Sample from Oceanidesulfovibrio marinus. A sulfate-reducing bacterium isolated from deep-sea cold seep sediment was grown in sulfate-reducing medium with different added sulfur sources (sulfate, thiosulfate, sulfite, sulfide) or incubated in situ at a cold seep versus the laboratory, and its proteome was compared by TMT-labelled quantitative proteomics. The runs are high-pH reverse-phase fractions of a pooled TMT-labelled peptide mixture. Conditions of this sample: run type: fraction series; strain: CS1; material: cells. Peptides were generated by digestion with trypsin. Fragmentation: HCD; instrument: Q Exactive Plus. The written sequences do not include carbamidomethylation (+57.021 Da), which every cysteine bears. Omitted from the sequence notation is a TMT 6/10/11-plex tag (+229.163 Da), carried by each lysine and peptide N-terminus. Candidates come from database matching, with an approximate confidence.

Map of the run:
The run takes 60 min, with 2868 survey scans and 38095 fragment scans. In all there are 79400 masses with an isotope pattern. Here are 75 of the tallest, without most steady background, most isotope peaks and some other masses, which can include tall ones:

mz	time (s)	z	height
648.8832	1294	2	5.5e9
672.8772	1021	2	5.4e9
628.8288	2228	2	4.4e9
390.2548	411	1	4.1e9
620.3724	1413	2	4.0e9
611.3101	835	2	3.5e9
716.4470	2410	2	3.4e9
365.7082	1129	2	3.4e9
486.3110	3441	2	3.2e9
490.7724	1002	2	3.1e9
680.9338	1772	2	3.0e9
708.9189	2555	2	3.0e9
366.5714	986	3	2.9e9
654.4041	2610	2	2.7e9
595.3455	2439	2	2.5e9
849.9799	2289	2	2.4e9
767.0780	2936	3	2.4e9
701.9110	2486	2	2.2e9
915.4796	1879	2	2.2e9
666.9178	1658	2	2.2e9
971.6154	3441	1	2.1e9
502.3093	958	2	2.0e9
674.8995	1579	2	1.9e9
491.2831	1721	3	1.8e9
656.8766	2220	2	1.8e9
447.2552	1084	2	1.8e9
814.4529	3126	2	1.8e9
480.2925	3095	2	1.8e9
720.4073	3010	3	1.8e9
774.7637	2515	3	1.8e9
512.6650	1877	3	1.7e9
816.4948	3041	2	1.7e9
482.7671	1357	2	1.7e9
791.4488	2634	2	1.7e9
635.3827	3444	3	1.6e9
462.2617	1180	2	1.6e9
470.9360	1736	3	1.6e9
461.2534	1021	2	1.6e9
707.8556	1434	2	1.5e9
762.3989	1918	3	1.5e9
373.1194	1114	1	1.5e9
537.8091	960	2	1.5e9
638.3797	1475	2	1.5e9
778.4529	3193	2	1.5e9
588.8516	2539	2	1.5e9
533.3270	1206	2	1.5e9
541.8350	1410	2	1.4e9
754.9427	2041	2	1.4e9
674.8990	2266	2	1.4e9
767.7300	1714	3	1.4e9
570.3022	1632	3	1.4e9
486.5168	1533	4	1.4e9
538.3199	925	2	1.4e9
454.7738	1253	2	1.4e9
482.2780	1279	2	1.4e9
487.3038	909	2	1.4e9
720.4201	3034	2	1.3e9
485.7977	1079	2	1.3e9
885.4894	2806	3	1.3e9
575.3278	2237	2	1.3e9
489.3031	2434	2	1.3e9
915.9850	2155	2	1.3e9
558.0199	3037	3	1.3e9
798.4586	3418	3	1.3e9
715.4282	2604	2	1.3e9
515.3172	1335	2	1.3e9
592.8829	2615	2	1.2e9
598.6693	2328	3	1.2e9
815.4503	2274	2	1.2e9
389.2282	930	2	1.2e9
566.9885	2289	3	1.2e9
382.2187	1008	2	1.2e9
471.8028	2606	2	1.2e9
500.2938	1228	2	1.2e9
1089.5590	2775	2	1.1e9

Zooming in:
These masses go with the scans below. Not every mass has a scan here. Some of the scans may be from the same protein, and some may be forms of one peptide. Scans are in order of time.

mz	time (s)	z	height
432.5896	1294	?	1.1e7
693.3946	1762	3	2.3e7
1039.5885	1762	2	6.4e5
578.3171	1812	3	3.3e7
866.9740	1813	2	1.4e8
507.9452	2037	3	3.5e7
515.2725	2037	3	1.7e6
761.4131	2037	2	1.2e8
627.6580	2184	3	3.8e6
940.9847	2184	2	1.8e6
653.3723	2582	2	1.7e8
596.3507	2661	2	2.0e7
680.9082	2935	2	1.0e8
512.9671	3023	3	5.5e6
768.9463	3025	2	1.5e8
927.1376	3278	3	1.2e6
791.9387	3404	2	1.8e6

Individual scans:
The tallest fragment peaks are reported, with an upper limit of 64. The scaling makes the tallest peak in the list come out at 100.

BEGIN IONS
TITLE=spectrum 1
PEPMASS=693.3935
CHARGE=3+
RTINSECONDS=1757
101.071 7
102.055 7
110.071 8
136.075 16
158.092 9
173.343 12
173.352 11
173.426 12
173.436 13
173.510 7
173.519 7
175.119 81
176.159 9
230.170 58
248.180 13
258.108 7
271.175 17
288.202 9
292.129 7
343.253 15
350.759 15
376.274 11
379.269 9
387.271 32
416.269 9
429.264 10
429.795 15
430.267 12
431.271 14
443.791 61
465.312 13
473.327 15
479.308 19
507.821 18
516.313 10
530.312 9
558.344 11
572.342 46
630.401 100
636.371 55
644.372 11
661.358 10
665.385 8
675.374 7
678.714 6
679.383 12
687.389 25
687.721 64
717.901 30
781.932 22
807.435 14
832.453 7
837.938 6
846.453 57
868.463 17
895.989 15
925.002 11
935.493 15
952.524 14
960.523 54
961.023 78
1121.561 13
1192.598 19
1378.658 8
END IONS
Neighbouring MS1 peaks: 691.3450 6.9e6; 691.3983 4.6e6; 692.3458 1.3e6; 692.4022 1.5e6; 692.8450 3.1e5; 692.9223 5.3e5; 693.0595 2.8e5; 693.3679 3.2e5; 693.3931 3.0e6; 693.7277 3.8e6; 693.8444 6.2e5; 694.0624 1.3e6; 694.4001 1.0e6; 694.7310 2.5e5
Peptide call: LKGEAGEQYQEVLR
How sure: 99%
Ions assigned: [(101.071, "Q immonium"), (102.055, "E immonium"), (136.075, "Y immonium"), (158.092, "y1-NH3+"), (175.119, "y1+"), (230.170, "tag ion"), (258.108, "internal-EQ"), (271.175, "y2-NH3+"), (288.202, "y2+"), (292.129, "internal-QY"), (343.253, "b1+"), (350.759, "b2++"), (379.269, "b3++"), (387.271, "y3+"), (443.791, "b4++"), (479.308, "b5++"), (507.821, "b6++"), (516.313, "y4+"), (572.342, "b7++"), (636.371, "b8++"), (644.372, "y5+"), (687.389, "prec-H2O+++"), (687.721, "prec-NH3+++"), (717.901, "b9++"), (781.932, "b10++"), (807.435, "y6+"), (837.938, "b11-NH3++"), (846.453, "b11++"), (868.463, "y13++"), (895.989, "b12++"), (935.493, "y7+"), (952.524, "b13++"), (1121.561, "y9+"), (1192.598, "y10+"), (1378.658, "y12+")]

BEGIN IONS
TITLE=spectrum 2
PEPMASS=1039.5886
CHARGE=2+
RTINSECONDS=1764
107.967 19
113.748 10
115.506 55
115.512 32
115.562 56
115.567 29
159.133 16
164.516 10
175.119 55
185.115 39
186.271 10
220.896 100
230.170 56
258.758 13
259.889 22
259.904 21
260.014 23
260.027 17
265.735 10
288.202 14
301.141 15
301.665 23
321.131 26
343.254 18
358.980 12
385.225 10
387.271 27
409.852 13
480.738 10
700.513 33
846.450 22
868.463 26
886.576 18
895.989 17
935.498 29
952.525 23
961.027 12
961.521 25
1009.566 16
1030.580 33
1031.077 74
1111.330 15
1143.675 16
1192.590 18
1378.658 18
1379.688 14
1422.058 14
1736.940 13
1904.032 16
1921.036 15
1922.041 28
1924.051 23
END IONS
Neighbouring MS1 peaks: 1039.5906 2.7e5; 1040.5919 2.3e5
Same neutral mass as scan 1, in a different charge state and at about the same time. The peaks in common include scan 1's b13++, y1+, y2+, y3+, y7+, y10+, y12+ and y13++.
Peptide call: LKGEAGEQYQEVLR
How sure: 99%
Ions assigned: [(175.119, "y1+"), (230.170, "tag ion"), (288.202, "y2+"), (343.254, "b1+"), (387.271, "y3+"), (700.513, "b2+"), (846.450, "b11++"), (868.463, "y13++"), (886.576, "b4+"), (895.989, "b12++"), (935.498, "y7+"), (952.525, "b13++"), (1030.580, "prec-H2O++"), (1031.077, "prec-NH3++"), (1143.675, "b7+"), (1192.590, "y10+"), (1378.658, "y12+"), (1904.032, "b13+")]

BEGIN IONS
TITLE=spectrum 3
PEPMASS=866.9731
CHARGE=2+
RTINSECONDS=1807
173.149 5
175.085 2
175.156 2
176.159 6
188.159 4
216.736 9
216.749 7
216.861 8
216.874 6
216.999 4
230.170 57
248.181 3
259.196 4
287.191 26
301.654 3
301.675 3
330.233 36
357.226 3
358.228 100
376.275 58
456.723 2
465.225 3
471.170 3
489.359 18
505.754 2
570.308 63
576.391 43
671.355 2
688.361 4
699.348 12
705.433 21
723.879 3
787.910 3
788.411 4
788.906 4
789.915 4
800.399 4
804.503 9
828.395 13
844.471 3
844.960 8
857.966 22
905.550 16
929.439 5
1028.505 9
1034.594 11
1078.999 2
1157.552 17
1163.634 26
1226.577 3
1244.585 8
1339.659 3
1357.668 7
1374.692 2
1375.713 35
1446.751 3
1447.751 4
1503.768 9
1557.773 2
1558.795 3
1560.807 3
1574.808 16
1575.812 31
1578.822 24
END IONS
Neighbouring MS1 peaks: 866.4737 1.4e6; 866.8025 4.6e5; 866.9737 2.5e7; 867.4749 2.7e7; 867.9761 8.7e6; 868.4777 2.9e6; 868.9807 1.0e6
Peptide call: GAPDEETVESLK
How sure: 99%
Ions assigned: [(230.170, "tag ion"), (259.196, "a1+"), (287.191, "b1+"), (330.233, "a2+"), (358.228, "b2+"), (376.275, "y1+"), (471.170, "internal-PDEE"), (489.359, "y2+"), (570.308, "b4+"), (576.391, "y3+"), (671.355, "a5+"), (688.361, "y10++"), (699.348, "b5+"), (705.433, "y4+"), (723.879, "y11++"), (800.399, "a6+"), (804.503, "y5+"), (828.395, "b6+"), (857.966, "prec-H2O++"), (905.550, "y6+"), (929.439, "b7+"), (1028.505, "b8+"), (1034.594, "y7+"), (1157.552, "b9+"), (1163.634, "y8+"), (1226.577, "b10-H2O+"), (1244.585, "b10+"), (1339.659, "b11-H2O+"), (1357.668, "b11+"), (1375.713, "y10+"), (1446.751, "y11+"), (1447.751, "y11+ 13C")]

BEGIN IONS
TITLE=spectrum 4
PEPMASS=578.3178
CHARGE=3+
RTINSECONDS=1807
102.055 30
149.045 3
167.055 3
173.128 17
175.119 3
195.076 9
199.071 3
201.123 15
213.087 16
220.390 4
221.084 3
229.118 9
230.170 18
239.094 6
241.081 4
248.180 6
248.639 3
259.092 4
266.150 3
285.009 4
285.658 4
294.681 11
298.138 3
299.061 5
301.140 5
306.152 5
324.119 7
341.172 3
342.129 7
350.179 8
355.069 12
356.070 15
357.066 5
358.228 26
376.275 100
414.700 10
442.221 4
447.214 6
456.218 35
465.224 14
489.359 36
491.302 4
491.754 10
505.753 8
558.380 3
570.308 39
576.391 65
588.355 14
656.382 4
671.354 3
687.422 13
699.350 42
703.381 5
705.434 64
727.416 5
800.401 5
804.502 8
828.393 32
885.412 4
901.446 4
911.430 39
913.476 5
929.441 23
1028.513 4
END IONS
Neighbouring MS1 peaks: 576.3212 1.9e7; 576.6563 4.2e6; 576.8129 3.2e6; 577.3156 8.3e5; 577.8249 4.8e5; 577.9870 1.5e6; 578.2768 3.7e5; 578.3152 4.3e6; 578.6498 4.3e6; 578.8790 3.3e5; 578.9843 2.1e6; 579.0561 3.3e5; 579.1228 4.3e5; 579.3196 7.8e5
The same neutral mass as scan 3, in a different charge state and at about the same time. Recurring here: scan 3's b6+, b7+, b8+, y1+, y2+, y3+, y4+ and y5+.
Peptide call: GAPDEETVESLK
How sure: 99%
Ions assigned: [(102.055, "E immonium"), (173.128, "internal-TV-CO"), (201.123, "internal-TV"), (213.087, "internal-PD"), (229.118, "internal-VE"), (230.170, "tag ion"), (241.081, "internal-EE-H2O"), (259.092, "internal-EE"), (324.119, "internal-PDE-H2O"), (342.129, "internal-PDE"), (358.228, "b2+"), (376.275, "y1+"), (489.359, "y2+"), (558.380, "y3-H2O+"), (570.308, "b4+"), (576.391, "y3+"), (671.354, "a5+"), (687.422, "y4-H2O+"), (699.350, "b5+"), (705.434, "y4+"), (800.401, "a6+"), (804.502, "y5+"), (828.393, "b6+"), (901.446, "a7+"), (911.430, "b7-H2O+"), (929.441, "b7+"), (1028.513, "b8+")]

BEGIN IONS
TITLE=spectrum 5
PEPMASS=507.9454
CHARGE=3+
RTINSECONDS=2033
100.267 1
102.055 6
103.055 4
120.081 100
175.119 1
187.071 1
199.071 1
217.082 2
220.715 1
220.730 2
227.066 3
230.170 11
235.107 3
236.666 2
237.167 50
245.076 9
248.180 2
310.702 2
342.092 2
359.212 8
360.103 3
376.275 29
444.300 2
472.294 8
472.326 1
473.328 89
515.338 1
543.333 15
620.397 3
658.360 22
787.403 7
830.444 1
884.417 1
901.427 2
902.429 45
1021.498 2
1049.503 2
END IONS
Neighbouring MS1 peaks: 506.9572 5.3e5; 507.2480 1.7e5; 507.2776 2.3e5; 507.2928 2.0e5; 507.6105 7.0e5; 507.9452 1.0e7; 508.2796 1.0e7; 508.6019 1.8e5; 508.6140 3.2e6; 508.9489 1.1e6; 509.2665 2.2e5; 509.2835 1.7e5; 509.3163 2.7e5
Peptide call: ELADEDFPK
How sure: 99%
Ions assigned: [(102.055, "E immonium"), (120.081, "F immonium"), (187.071, "internal-AD"), (217.082, "internal-DE-CO"), (227.066, "internal-DE-H2O"), (230.170, "tag ion"), (237.167, "y2++"), (245.076, "internal-DE"), (310.702, "y3++"), (342.092, "internal-DED-H2O"), (359.212, "b1+"), (360.103, "internal-DED"), (376.275, "y1+"), (444.300, "a2+"), (472.294, "b2+"), (473.328, "y2+"), (515.338, "a3+"), (543.333, "b3+"), (620.397, "y3+"), (658.360, "b4+"), (787.403, "b5+"), (884.417, "b6-H2O+"), (902.429, "b6+"), (1021.498, "a7+"), (1049.503, "b7+")]

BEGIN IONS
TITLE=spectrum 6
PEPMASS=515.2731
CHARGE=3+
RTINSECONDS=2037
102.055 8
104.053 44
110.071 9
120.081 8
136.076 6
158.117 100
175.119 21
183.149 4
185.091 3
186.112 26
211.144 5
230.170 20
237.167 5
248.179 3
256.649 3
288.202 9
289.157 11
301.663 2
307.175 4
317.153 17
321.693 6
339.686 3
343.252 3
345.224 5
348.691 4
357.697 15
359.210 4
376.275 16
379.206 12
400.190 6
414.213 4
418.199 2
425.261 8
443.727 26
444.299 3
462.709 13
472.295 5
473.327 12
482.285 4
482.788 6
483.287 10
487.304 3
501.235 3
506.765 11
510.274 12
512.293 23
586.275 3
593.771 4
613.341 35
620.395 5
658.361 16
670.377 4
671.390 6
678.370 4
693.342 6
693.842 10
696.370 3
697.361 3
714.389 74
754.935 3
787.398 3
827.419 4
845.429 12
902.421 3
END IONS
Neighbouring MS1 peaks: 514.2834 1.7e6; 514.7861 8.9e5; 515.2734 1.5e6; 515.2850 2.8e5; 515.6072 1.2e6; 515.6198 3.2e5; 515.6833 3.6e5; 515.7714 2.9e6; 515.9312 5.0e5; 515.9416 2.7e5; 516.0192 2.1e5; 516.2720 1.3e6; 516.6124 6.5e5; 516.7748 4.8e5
Relative to scan 5, this peptide measures about 21.98 Da heavier. The peaks in common include scan 5's b1+, b2+, b4+, b5+, y1+, y2+, y2++ and y3+.
Peptide call: ELADEDFPK and a sodium ion in place of a proton (+21.982 Da), position not fixed by the fragments
How sure: 90%
Ions assigned: [(102.055, "E immonium"), (120.081, "F immonium"), (230.170, "tag ion"), (237.167, "y2++"), (359.210, "b1+"), (376.275, "y1+"), (379.206, "y4++"), (443.727, "y5++"), (444.299, "a2+"), (472.295, "b2+"), (473.327, "y2+"), (620.395, "y3+"), (658.361, "b4+"), (787.398, "b5+")]

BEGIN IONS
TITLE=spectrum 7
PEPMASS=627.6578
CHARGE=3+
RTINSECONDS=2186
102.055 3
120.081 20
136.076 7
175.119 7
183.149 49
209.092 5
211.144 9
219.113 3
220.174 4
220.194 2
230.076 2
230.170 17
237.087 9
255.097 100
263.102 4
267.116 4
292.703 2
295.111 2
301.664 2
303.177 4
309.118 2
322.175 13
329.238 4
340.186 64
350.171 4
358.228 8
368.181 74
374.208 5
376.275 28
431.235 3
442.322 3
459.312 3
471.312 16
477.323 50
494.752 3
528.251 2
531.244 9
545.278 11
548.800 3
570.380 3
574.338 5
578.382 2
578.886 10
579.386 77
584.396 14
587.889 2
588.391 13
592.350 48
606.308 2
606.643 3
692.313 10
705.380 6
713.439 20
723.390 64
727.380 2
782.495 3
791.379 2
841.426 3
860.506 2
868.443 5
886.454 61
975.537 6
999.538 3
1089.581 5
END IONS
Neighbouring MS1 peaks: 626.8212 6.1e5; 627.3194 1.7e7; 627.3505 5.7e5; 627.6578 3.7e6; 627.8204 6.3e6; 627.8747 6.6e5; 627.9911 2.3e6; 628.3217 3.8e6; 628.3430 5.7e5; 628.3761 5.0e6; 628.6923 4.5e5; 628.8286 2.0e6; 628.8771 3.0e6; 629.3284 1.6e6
Peptide call: QLLEFDNVM(+15.99)NQQR as its M+1 isotope
How sure: 90%
Ions assigned: [(102.055, "E immonium"), (120.081, "F immonium"), (175.119, "y1+"), (230.170, "tag ion"), (303.177, "y2+"), (358.228, "b1+"), (431.235, "y3+"), (471.312, "b2+"), (528.251, "y4-NH3+"), (545.278, "y4+"), (584.396, "b3+"), (692.313, "y5+"), (713.439, "b4+"), (727.380, "y6-CH4SO+"), (791.379, "y6+"), (841.426, "y7-CH4SO+"), (860.506, "b5+"), (975.537, "b6+"), (1089.581, "b7+")]

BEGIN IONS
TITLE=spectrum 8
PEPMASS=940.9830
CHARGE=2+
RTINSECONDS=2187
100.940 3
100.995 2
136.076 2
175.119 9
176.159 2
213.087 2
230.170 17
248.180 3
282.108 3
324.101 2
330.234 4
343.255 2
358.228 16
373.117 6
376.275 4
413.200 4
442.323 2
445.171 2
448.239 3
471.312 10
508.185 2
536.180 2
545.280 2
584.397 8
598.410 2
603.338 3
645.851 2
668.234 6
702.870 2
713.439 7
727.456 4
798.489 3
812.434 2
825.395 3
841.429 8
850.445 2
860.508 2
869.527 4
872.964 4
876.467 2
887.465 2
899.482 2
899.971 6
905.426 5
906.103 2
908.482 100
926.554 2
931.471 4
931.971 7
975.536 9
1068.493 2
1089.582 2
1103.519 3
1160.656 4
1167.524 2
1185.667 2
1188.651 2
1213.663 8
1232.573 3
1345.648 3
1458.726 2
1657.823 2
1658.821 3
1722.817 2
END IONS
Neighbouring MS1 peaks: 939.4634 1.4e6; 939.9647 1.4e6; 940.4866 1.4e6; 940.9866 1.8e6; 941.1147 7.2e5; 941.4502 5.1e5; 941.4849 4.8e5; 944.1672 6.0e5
Peptide call: QLLEFDNVM(+15.99)NQQR as its M+1 isotope
How sure: 99%
Ions assigned: [(175.119, "y1+"), (230.170, "tag ion"), (330.234, "a1+"), (358.228, "b1+"), (471.312, "b2+"), (545.280, "y4+"), (584.397, "b3+"), (713.439, "b4+"), (841.429, "y7-CH4SO+"), (860.508, "b5+"), (905.426, "y7+"), (908.482, "prec-CH4SO++"), (931.471, "prec-H2O++"), (931.971, "prec-NH3++"), (975.536, "b6+"), (1089.582, "b7+"), (1103.519, "y9-CH4SO+"), (1160.656, "a8+"), (1167.524, "y9+"), (1188.651, "b8+"), (1232.573, "y10-CH4SO+"), (1345.648, "y11-CH4SO+"), (1458.726, "y12-CH4SO+")]

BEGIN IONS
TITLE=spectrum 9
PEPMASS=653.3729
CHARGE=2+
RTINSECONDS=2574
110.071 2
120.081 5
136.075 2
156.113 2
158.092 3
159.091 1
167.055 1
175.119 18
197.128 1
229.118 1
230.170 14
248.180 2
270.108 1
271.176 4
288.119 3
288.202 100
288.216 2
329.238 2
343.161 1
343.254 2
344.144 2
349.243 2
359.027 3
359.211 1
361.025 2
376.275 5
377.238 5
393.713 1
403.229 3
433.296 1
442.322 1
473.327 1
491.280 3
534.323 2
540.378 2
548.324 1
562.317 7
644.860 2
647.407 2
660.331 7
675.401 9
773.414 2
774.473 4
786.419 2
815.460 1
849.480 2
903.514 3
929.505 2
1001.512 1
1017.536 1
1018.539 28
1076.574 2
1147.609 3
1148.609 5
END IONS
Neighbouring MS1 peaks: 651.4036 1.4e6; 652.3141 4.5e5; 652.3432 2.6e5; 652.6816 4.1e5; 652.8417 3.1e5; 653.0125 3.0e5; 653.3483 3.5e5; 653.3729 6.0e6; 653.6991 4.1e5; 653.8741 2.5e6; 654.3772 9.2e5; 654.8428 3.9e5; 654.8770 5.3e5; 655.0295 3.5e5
Peptide call: FNAIVEDIR
How sure: 99%
Ions assigned: [(120.081, "F immonium"), (158.092, "y1-NH3+"), (175.119, "y1+"), (229.118, "internal-VE"), (230.170, "tag ion"), (271.176, "y2-NH3+"), (288.202, "y2+"), (344.144, "internal-VED"), (349.243, "a1+"), (377.238, "b1+"), (403.229, "y3+"), (491.280, "b2+"), (534.323, "a3+"), (562.317, "b3+"), (644.860, "prec-NH3++"), (647.407, "a4+"), (675.401, "b4+"), (774.473, "b5+"), (815.460, "y7+"), (903.514, "b6+"), (929.505, "y8+"), (1001.512, "b7-NH3+"), (1018.539, "b7+")]

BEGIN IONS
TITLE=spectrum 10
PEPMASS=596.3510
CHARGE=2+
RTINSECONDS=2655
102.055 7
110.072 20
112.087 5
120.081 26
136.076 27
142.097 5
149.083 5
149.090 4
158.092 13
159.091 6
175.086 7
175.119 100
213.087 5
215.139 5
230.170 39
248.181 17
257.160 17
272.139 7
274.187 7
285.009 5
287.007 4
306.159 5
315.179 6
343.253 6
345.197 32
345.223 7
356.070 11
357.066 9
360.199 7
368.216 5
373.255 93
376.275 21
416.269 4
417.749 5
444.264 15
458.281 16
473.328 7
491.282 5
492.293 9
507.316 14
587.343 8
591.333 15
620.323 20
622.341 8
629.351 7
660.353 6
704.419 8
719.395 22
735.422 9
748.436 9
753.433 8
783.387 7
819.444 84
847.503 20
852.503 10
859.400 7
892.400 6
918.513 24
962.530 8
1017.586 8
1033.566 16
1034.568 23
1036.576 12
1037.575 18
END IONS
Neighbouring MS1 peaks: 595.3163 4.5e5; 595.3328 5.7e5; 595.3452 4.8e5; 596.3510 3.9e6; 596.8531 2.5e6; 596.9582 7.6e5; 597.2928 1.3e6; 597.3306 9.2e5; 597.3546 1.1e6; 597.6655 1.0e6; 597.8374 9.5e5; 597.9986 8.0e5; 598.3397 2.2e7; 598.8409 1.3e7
Peptide call: DVFLDVVR
How sure: 99%
Ions assigned: [(112.087, "R-NH3 immonium"), (120.081, "F immonium"), (158.092, "y1-NH3+"), (175.119, "y1+"), (230.170, "tag ion"), (257.160, "y2-NH3+"), (274.187, "y2+"), (345.197, "b1+"), (373.255, "y3+"), (416.269, "a2+"), (444.264, "b2+"), (587.343, "prec-H2O++"), (591.333, "b3+"), (704.419, "b4+"), (748.436, "y6+"), (819.444, "b5+"), (847.503, "y7+"), (918.513, "b6+"), (1017.586, "b7+")]

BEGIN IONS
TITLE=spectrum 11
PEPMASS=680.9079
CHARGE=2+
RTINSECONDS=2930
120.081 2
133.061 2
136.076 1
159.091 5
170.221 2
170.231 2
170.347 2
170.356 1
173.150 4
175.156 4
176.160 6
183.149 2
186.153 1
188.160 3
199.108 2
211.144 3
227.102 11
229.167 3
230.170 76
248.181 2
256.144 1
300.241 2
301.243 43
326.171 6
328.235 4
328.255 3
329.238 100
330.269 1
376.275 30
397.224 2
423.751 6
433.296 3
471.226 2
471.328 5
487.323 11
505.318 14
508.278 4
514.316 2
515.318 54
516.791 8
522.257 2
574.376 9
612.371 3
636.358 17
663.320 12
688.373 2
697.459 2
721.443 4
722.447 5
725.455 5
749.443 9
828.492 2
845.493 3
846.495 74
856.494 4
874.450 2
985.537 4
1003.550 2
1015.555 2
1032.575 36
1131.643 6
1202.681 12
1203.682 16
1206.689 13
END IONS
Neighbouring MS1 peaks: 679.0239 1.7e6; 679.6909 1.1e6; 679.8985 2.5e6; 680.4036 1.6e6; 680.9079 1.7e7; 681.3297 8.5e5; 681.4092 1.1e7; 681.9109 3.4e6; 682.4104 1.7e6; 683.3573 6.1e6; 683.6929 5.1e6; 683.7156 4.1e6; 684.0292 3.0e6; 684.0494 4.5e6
Peptide call: VWPLMEK
How sure: 99%
Ions assigned: [(159.091, "W immonium"), (183.149, "internal-PL-CO"), (211.144, "internal-PL"), (230.170, "tag ion"), (301.243, "a1+"), (329.238, "b1+"), (376.275, "y1+"), (397.224, "internal-WPL"), (423.751, "y5++"), (471.226, "internal-PLME"), (487.323, "a2+"), (505.318, "y2+"), (508.278, "y6-NH3++"), (515.318, "b2+"), (516.791, "y6++"), (612.371, "b3+"), (636.358, "y3+"), (697.459, "a4+"), (725.455, "b4+"), (749.443, "y4+"), (846.495, "y5+"), (856.494, "b5+"), (985.537, "b6+"), (1015.555, "y6-NH3+"), (1032.575, "y6+")]

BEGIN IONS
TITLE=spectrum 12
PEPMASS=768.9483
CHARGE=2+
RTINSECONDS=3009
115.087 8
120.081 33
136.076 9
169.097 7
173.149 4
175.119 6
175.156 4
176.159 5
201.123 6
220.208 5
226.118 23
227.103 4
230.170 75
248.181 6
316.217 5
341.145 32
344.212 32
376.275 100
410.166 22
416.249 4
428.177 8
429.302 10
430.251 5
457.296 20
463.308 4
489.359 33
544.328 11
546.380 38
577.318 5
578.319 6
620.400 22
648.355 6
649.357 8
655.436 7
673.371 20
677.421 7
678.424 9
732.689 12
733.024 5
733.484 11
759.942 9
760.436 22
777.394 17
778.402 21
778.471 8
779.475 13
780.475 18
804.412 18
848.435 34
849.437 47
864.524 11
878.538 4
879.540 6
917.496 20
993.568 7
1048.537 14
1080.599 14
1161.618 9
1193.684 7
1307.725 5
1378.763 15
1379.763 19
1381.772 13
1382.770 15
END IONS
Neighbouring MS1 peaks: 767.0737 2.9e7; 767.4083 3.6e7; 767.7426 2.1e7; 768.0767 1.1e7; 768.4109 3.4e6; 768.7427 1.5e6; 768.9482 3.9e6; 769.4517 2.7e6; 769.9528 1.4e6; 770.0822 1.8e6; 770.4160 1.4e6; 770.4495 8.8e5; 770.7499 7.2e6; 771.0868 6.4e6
Peptide call: NLSEMIMLK
How sure: 99%
Ions assigned: [(230.170, "tag ion"), (316.217, "a1+"), (344.212, "b1+"), (376.275, "y1+"), (429.302, "a2+"), (457.296, "b2+"), (489.359, "y2+"), (544.328, "b3+"), (620.400, "y3+"), (673.371, "b4+"), (733.484, "y4+"), (759.942, "prec-H2O++"), (760.436, "prec-NH3++"), (804.412, "b5+"), (864.524, "y5+"), (917.496, "b6+"), (993.568, "y6+"), (1048.537, "b7+"), (1080.599, "y7+"), (1161.618, "b8+"), (1193.684, "y8+")]

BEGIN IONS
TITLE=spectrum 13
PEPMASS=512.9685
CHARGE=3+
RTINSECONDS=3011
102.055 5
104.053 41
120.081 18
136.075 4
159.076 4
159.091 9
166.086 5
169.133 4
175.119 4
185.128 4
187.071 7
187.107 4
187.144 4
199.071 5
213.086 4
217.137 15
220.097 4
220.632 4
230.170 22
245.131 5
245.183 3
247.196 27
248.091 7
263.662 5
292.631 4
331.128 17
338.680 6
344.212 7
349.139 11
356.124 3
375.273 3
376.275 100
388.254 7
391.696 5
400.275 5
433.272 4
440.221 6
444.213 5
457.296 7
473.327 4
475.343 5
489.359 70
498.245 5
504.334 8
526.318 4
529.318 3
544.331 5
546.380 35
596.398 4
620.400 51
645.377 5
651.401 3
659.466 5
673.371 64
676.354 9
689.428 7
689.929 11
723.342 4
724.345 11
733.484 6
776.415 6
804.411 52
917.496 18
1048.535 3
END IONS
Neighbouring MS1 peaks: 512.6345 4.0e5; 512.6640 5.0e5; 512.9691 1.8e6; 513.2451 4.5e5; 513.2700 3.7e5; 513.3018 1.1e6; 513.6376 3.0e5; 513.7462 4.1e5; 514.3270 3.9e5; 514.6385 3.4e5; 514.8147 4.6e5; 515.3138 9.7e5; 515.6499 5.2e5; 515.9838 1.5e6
Same neutral mass as scan 12, at another charge and at about the same time. The peaks in common include scan 12's b4+, b5+, b6+, b7+, y1+, y2+, y3+ and y4+.
Peptide call: NLSEMIMLK
How sure: 99%
Ions assigned: [(102.055, "E immonium"), (104.053, "M immonium"), (217.137, "internal-MI-CO"), (230.170, "tag ion"), (245.131, "internal-MI"), (245.183, "y2++"), (344.212, "b1+"), (376.275, "y1+"), (457.296, "b2+"), (489.359, "y2+"), (526.318, "b3-H2O+"), (544.331, "b3+"), (620.400, "y3+"), (645.377, "a4+"), (673.371, "b4+"), (733.484, "y4+"), (776.415, "a5+"), (804.411, "b5+"), (917.496, "b6+"), (1048.535, "b7+")]

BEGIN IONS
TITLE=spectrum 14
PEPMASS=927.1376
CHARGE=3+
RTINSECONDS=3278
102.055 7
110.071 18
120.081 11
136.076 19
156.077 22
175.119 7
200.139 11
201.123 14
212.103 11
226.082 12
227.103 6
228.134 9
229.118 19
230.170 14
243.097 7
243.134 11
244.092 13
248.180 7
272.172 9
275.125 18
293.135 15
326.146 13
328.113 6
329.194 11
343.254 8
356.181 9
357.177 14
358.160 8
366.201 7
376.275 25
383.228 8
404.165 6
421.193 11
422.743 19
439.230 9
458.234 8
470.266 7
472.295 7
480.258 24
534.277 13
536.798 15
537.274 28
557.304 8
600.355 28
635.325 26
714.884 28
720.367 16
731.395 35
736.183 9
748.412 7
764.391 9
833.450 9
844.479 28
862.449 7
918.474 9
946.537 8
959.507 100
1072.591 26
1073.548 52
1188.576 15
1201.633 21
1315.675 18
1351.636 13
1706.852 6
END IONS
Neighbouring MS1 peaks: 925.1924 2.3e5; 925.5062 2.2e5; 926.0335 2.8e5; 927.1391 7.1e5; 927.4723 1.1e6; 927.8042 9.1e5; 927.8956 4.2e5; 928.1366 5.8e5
Peptide call: IEQMLDIENLYDPNNITLQHH
How sure: 99%
Ions assigned: [(102.055, "E immonium"), (110.071, "H immonium"), (136.076, "Y immonium"), (156.077, "y1+"), (200.139, "internal-NL-CO"), (201.123, "internal-LD-CO"), (212.103, "internal-PN"), (226.082, "internal-EN-H2O"), (228.134, "internal-NL"), (229.118, "internal-LD"), (230.170, "tag ion"), (243.134, "internal-IE"), (244.092, "internal-EN"), (275.125, "y2-H2O+"), (293.135, "y2+"), (326.146, "internal-PNN"), (343.254, "b1+"), (357.177, "internal-IEN"), (358.160, "internal-DIE"), (404.165, "y3-NH3+"), (421.193, "y3+"), (439.230, "internal-PNNI"), (472.295, "b2+"), (480.258, "internal-TLQH"), (534.277, "y4+"), (537.274, "y9++"), (600.355, "b3+"), (635.325, "y5+"), (731.395, "b4+"), (748.412, "y6+"), (844.479, "b5+"), (862.449, "y7+"), (959.507, "b6+"), (1072.591, "b7+"), (1073.548, "y9+"), (1188.576, "y10+"), (1201.633, "b8+"), (1315.675, "b9+"), (1351.636, "y11+"), (1706.852, "b12+")]

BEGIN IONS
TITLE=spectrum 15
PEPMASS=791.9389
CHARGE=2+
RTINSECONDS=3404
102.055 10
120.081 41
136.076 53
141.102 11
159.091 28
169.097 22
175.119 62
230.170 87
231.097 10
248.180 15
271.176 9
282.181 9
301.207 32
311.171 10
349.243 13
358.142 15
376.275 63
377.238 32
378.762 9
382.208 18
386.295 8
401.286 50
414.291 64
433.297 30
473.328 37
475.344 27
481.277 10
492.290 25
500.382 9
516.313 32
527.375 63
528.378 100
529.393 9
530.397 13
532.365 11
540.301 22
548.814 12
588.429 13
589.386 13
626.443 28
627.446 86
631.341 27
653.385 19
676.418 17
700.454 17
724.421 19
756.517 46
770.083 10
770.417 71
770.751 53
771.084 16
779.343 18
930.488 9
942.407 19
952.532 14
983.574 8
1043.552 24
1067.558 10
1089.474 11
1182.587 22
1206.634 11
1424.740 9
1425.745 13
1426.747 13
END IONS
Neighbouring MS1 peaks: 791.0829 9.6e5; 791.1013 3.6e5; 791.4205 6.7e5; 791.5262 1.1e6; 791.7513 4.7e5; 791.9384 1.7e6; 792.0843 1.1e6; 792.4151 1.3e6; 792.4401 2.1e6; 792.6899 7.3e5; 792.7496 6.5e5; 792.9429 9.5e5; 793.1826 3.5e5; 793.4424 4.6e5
Peptide call: FYLALDDDLLR
How sure: 99%
Ions assigned: [(120.081, "F immonium"), (136.076, "Y immonium"), (175.119, "y1+"), (230.170, "tag ion"), (271.176, "y2-NH3+"), (349.243, "a1+"), (377.238, "b1+"), (401.286, "y3+"), (516.313, "y4+"), (540.301, "b2+"), (631.341, "y5+"), (653.385, "b3+"), (724.421, "b4+"), (930.488, "y8+"), (952.532, "b6+"), (1067.558, "b7+"), (1182.587, "b8+"), (1206.634, "y10+")]
Probably co-isolated: TDMSDYFTEADIPALVK (3+), giving y1+ 376.275, y2+ 475.344, y3+ 588.429, y5+ 756.517, b5+ 779.343, b6+ 942.407, b7+ 1089.474

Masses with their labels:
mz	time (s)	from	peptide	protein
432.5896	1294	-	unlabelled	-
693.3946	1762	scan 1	LKGEAGEQYQEVLR	secA
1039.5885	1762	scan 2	LKGEAGEQYQEVLR	secA
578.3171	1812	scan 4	GAPDEETVESLK	secA
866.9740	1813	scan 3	GAPDEETVESLK	secA
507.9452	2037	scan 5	ELADEDFPK	secA
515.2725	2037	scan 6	ELADEDFPK plus a sodium ion in place of a proton (+21.982 Da), site not determined	secA
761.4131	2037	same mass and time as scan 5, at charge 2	ELADEDFPK	secA
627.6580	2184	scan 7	QLLEFDNVM(+15.99)NQQR as its M+1 isotope	secA
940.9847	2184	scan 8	QLLEFDNVM(+15.99)NQQR as its M+1 isotope	secA
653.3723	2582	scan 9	FNAIVEDIR	secA
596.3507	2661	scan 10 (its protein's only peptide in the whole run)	DVFLDVVR	Divergent polysaccharide deacetylase family protein (A0ABX6NED5) (rests on one peptide)
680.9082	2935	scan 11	VWPLMEK	secA
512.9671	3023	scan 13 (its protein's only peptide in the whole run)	NLSEMIMLK	nadC (rests on one peptide)
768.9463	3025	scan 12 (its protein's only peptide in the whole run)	NLSEMIMLK	nadC (rests on one peptide)
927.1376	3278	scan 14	IEQMLDIENLYDPNNITLQHH	secA
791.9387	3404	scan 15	FYLALDDDLLR	secA

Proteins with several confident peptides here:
- Scans 1, 2, 3, 4, 5, 6, 7, 8, 9, 11, 14 and 15: 8 peptides of Protein translocase subunit SecA (secA, A0A6P1ZP92). These scans cover residues 37-45, 271-291, 417-425, 539-549, 597-609, 649-660, 672-678 and 696-709 of its 839 residues.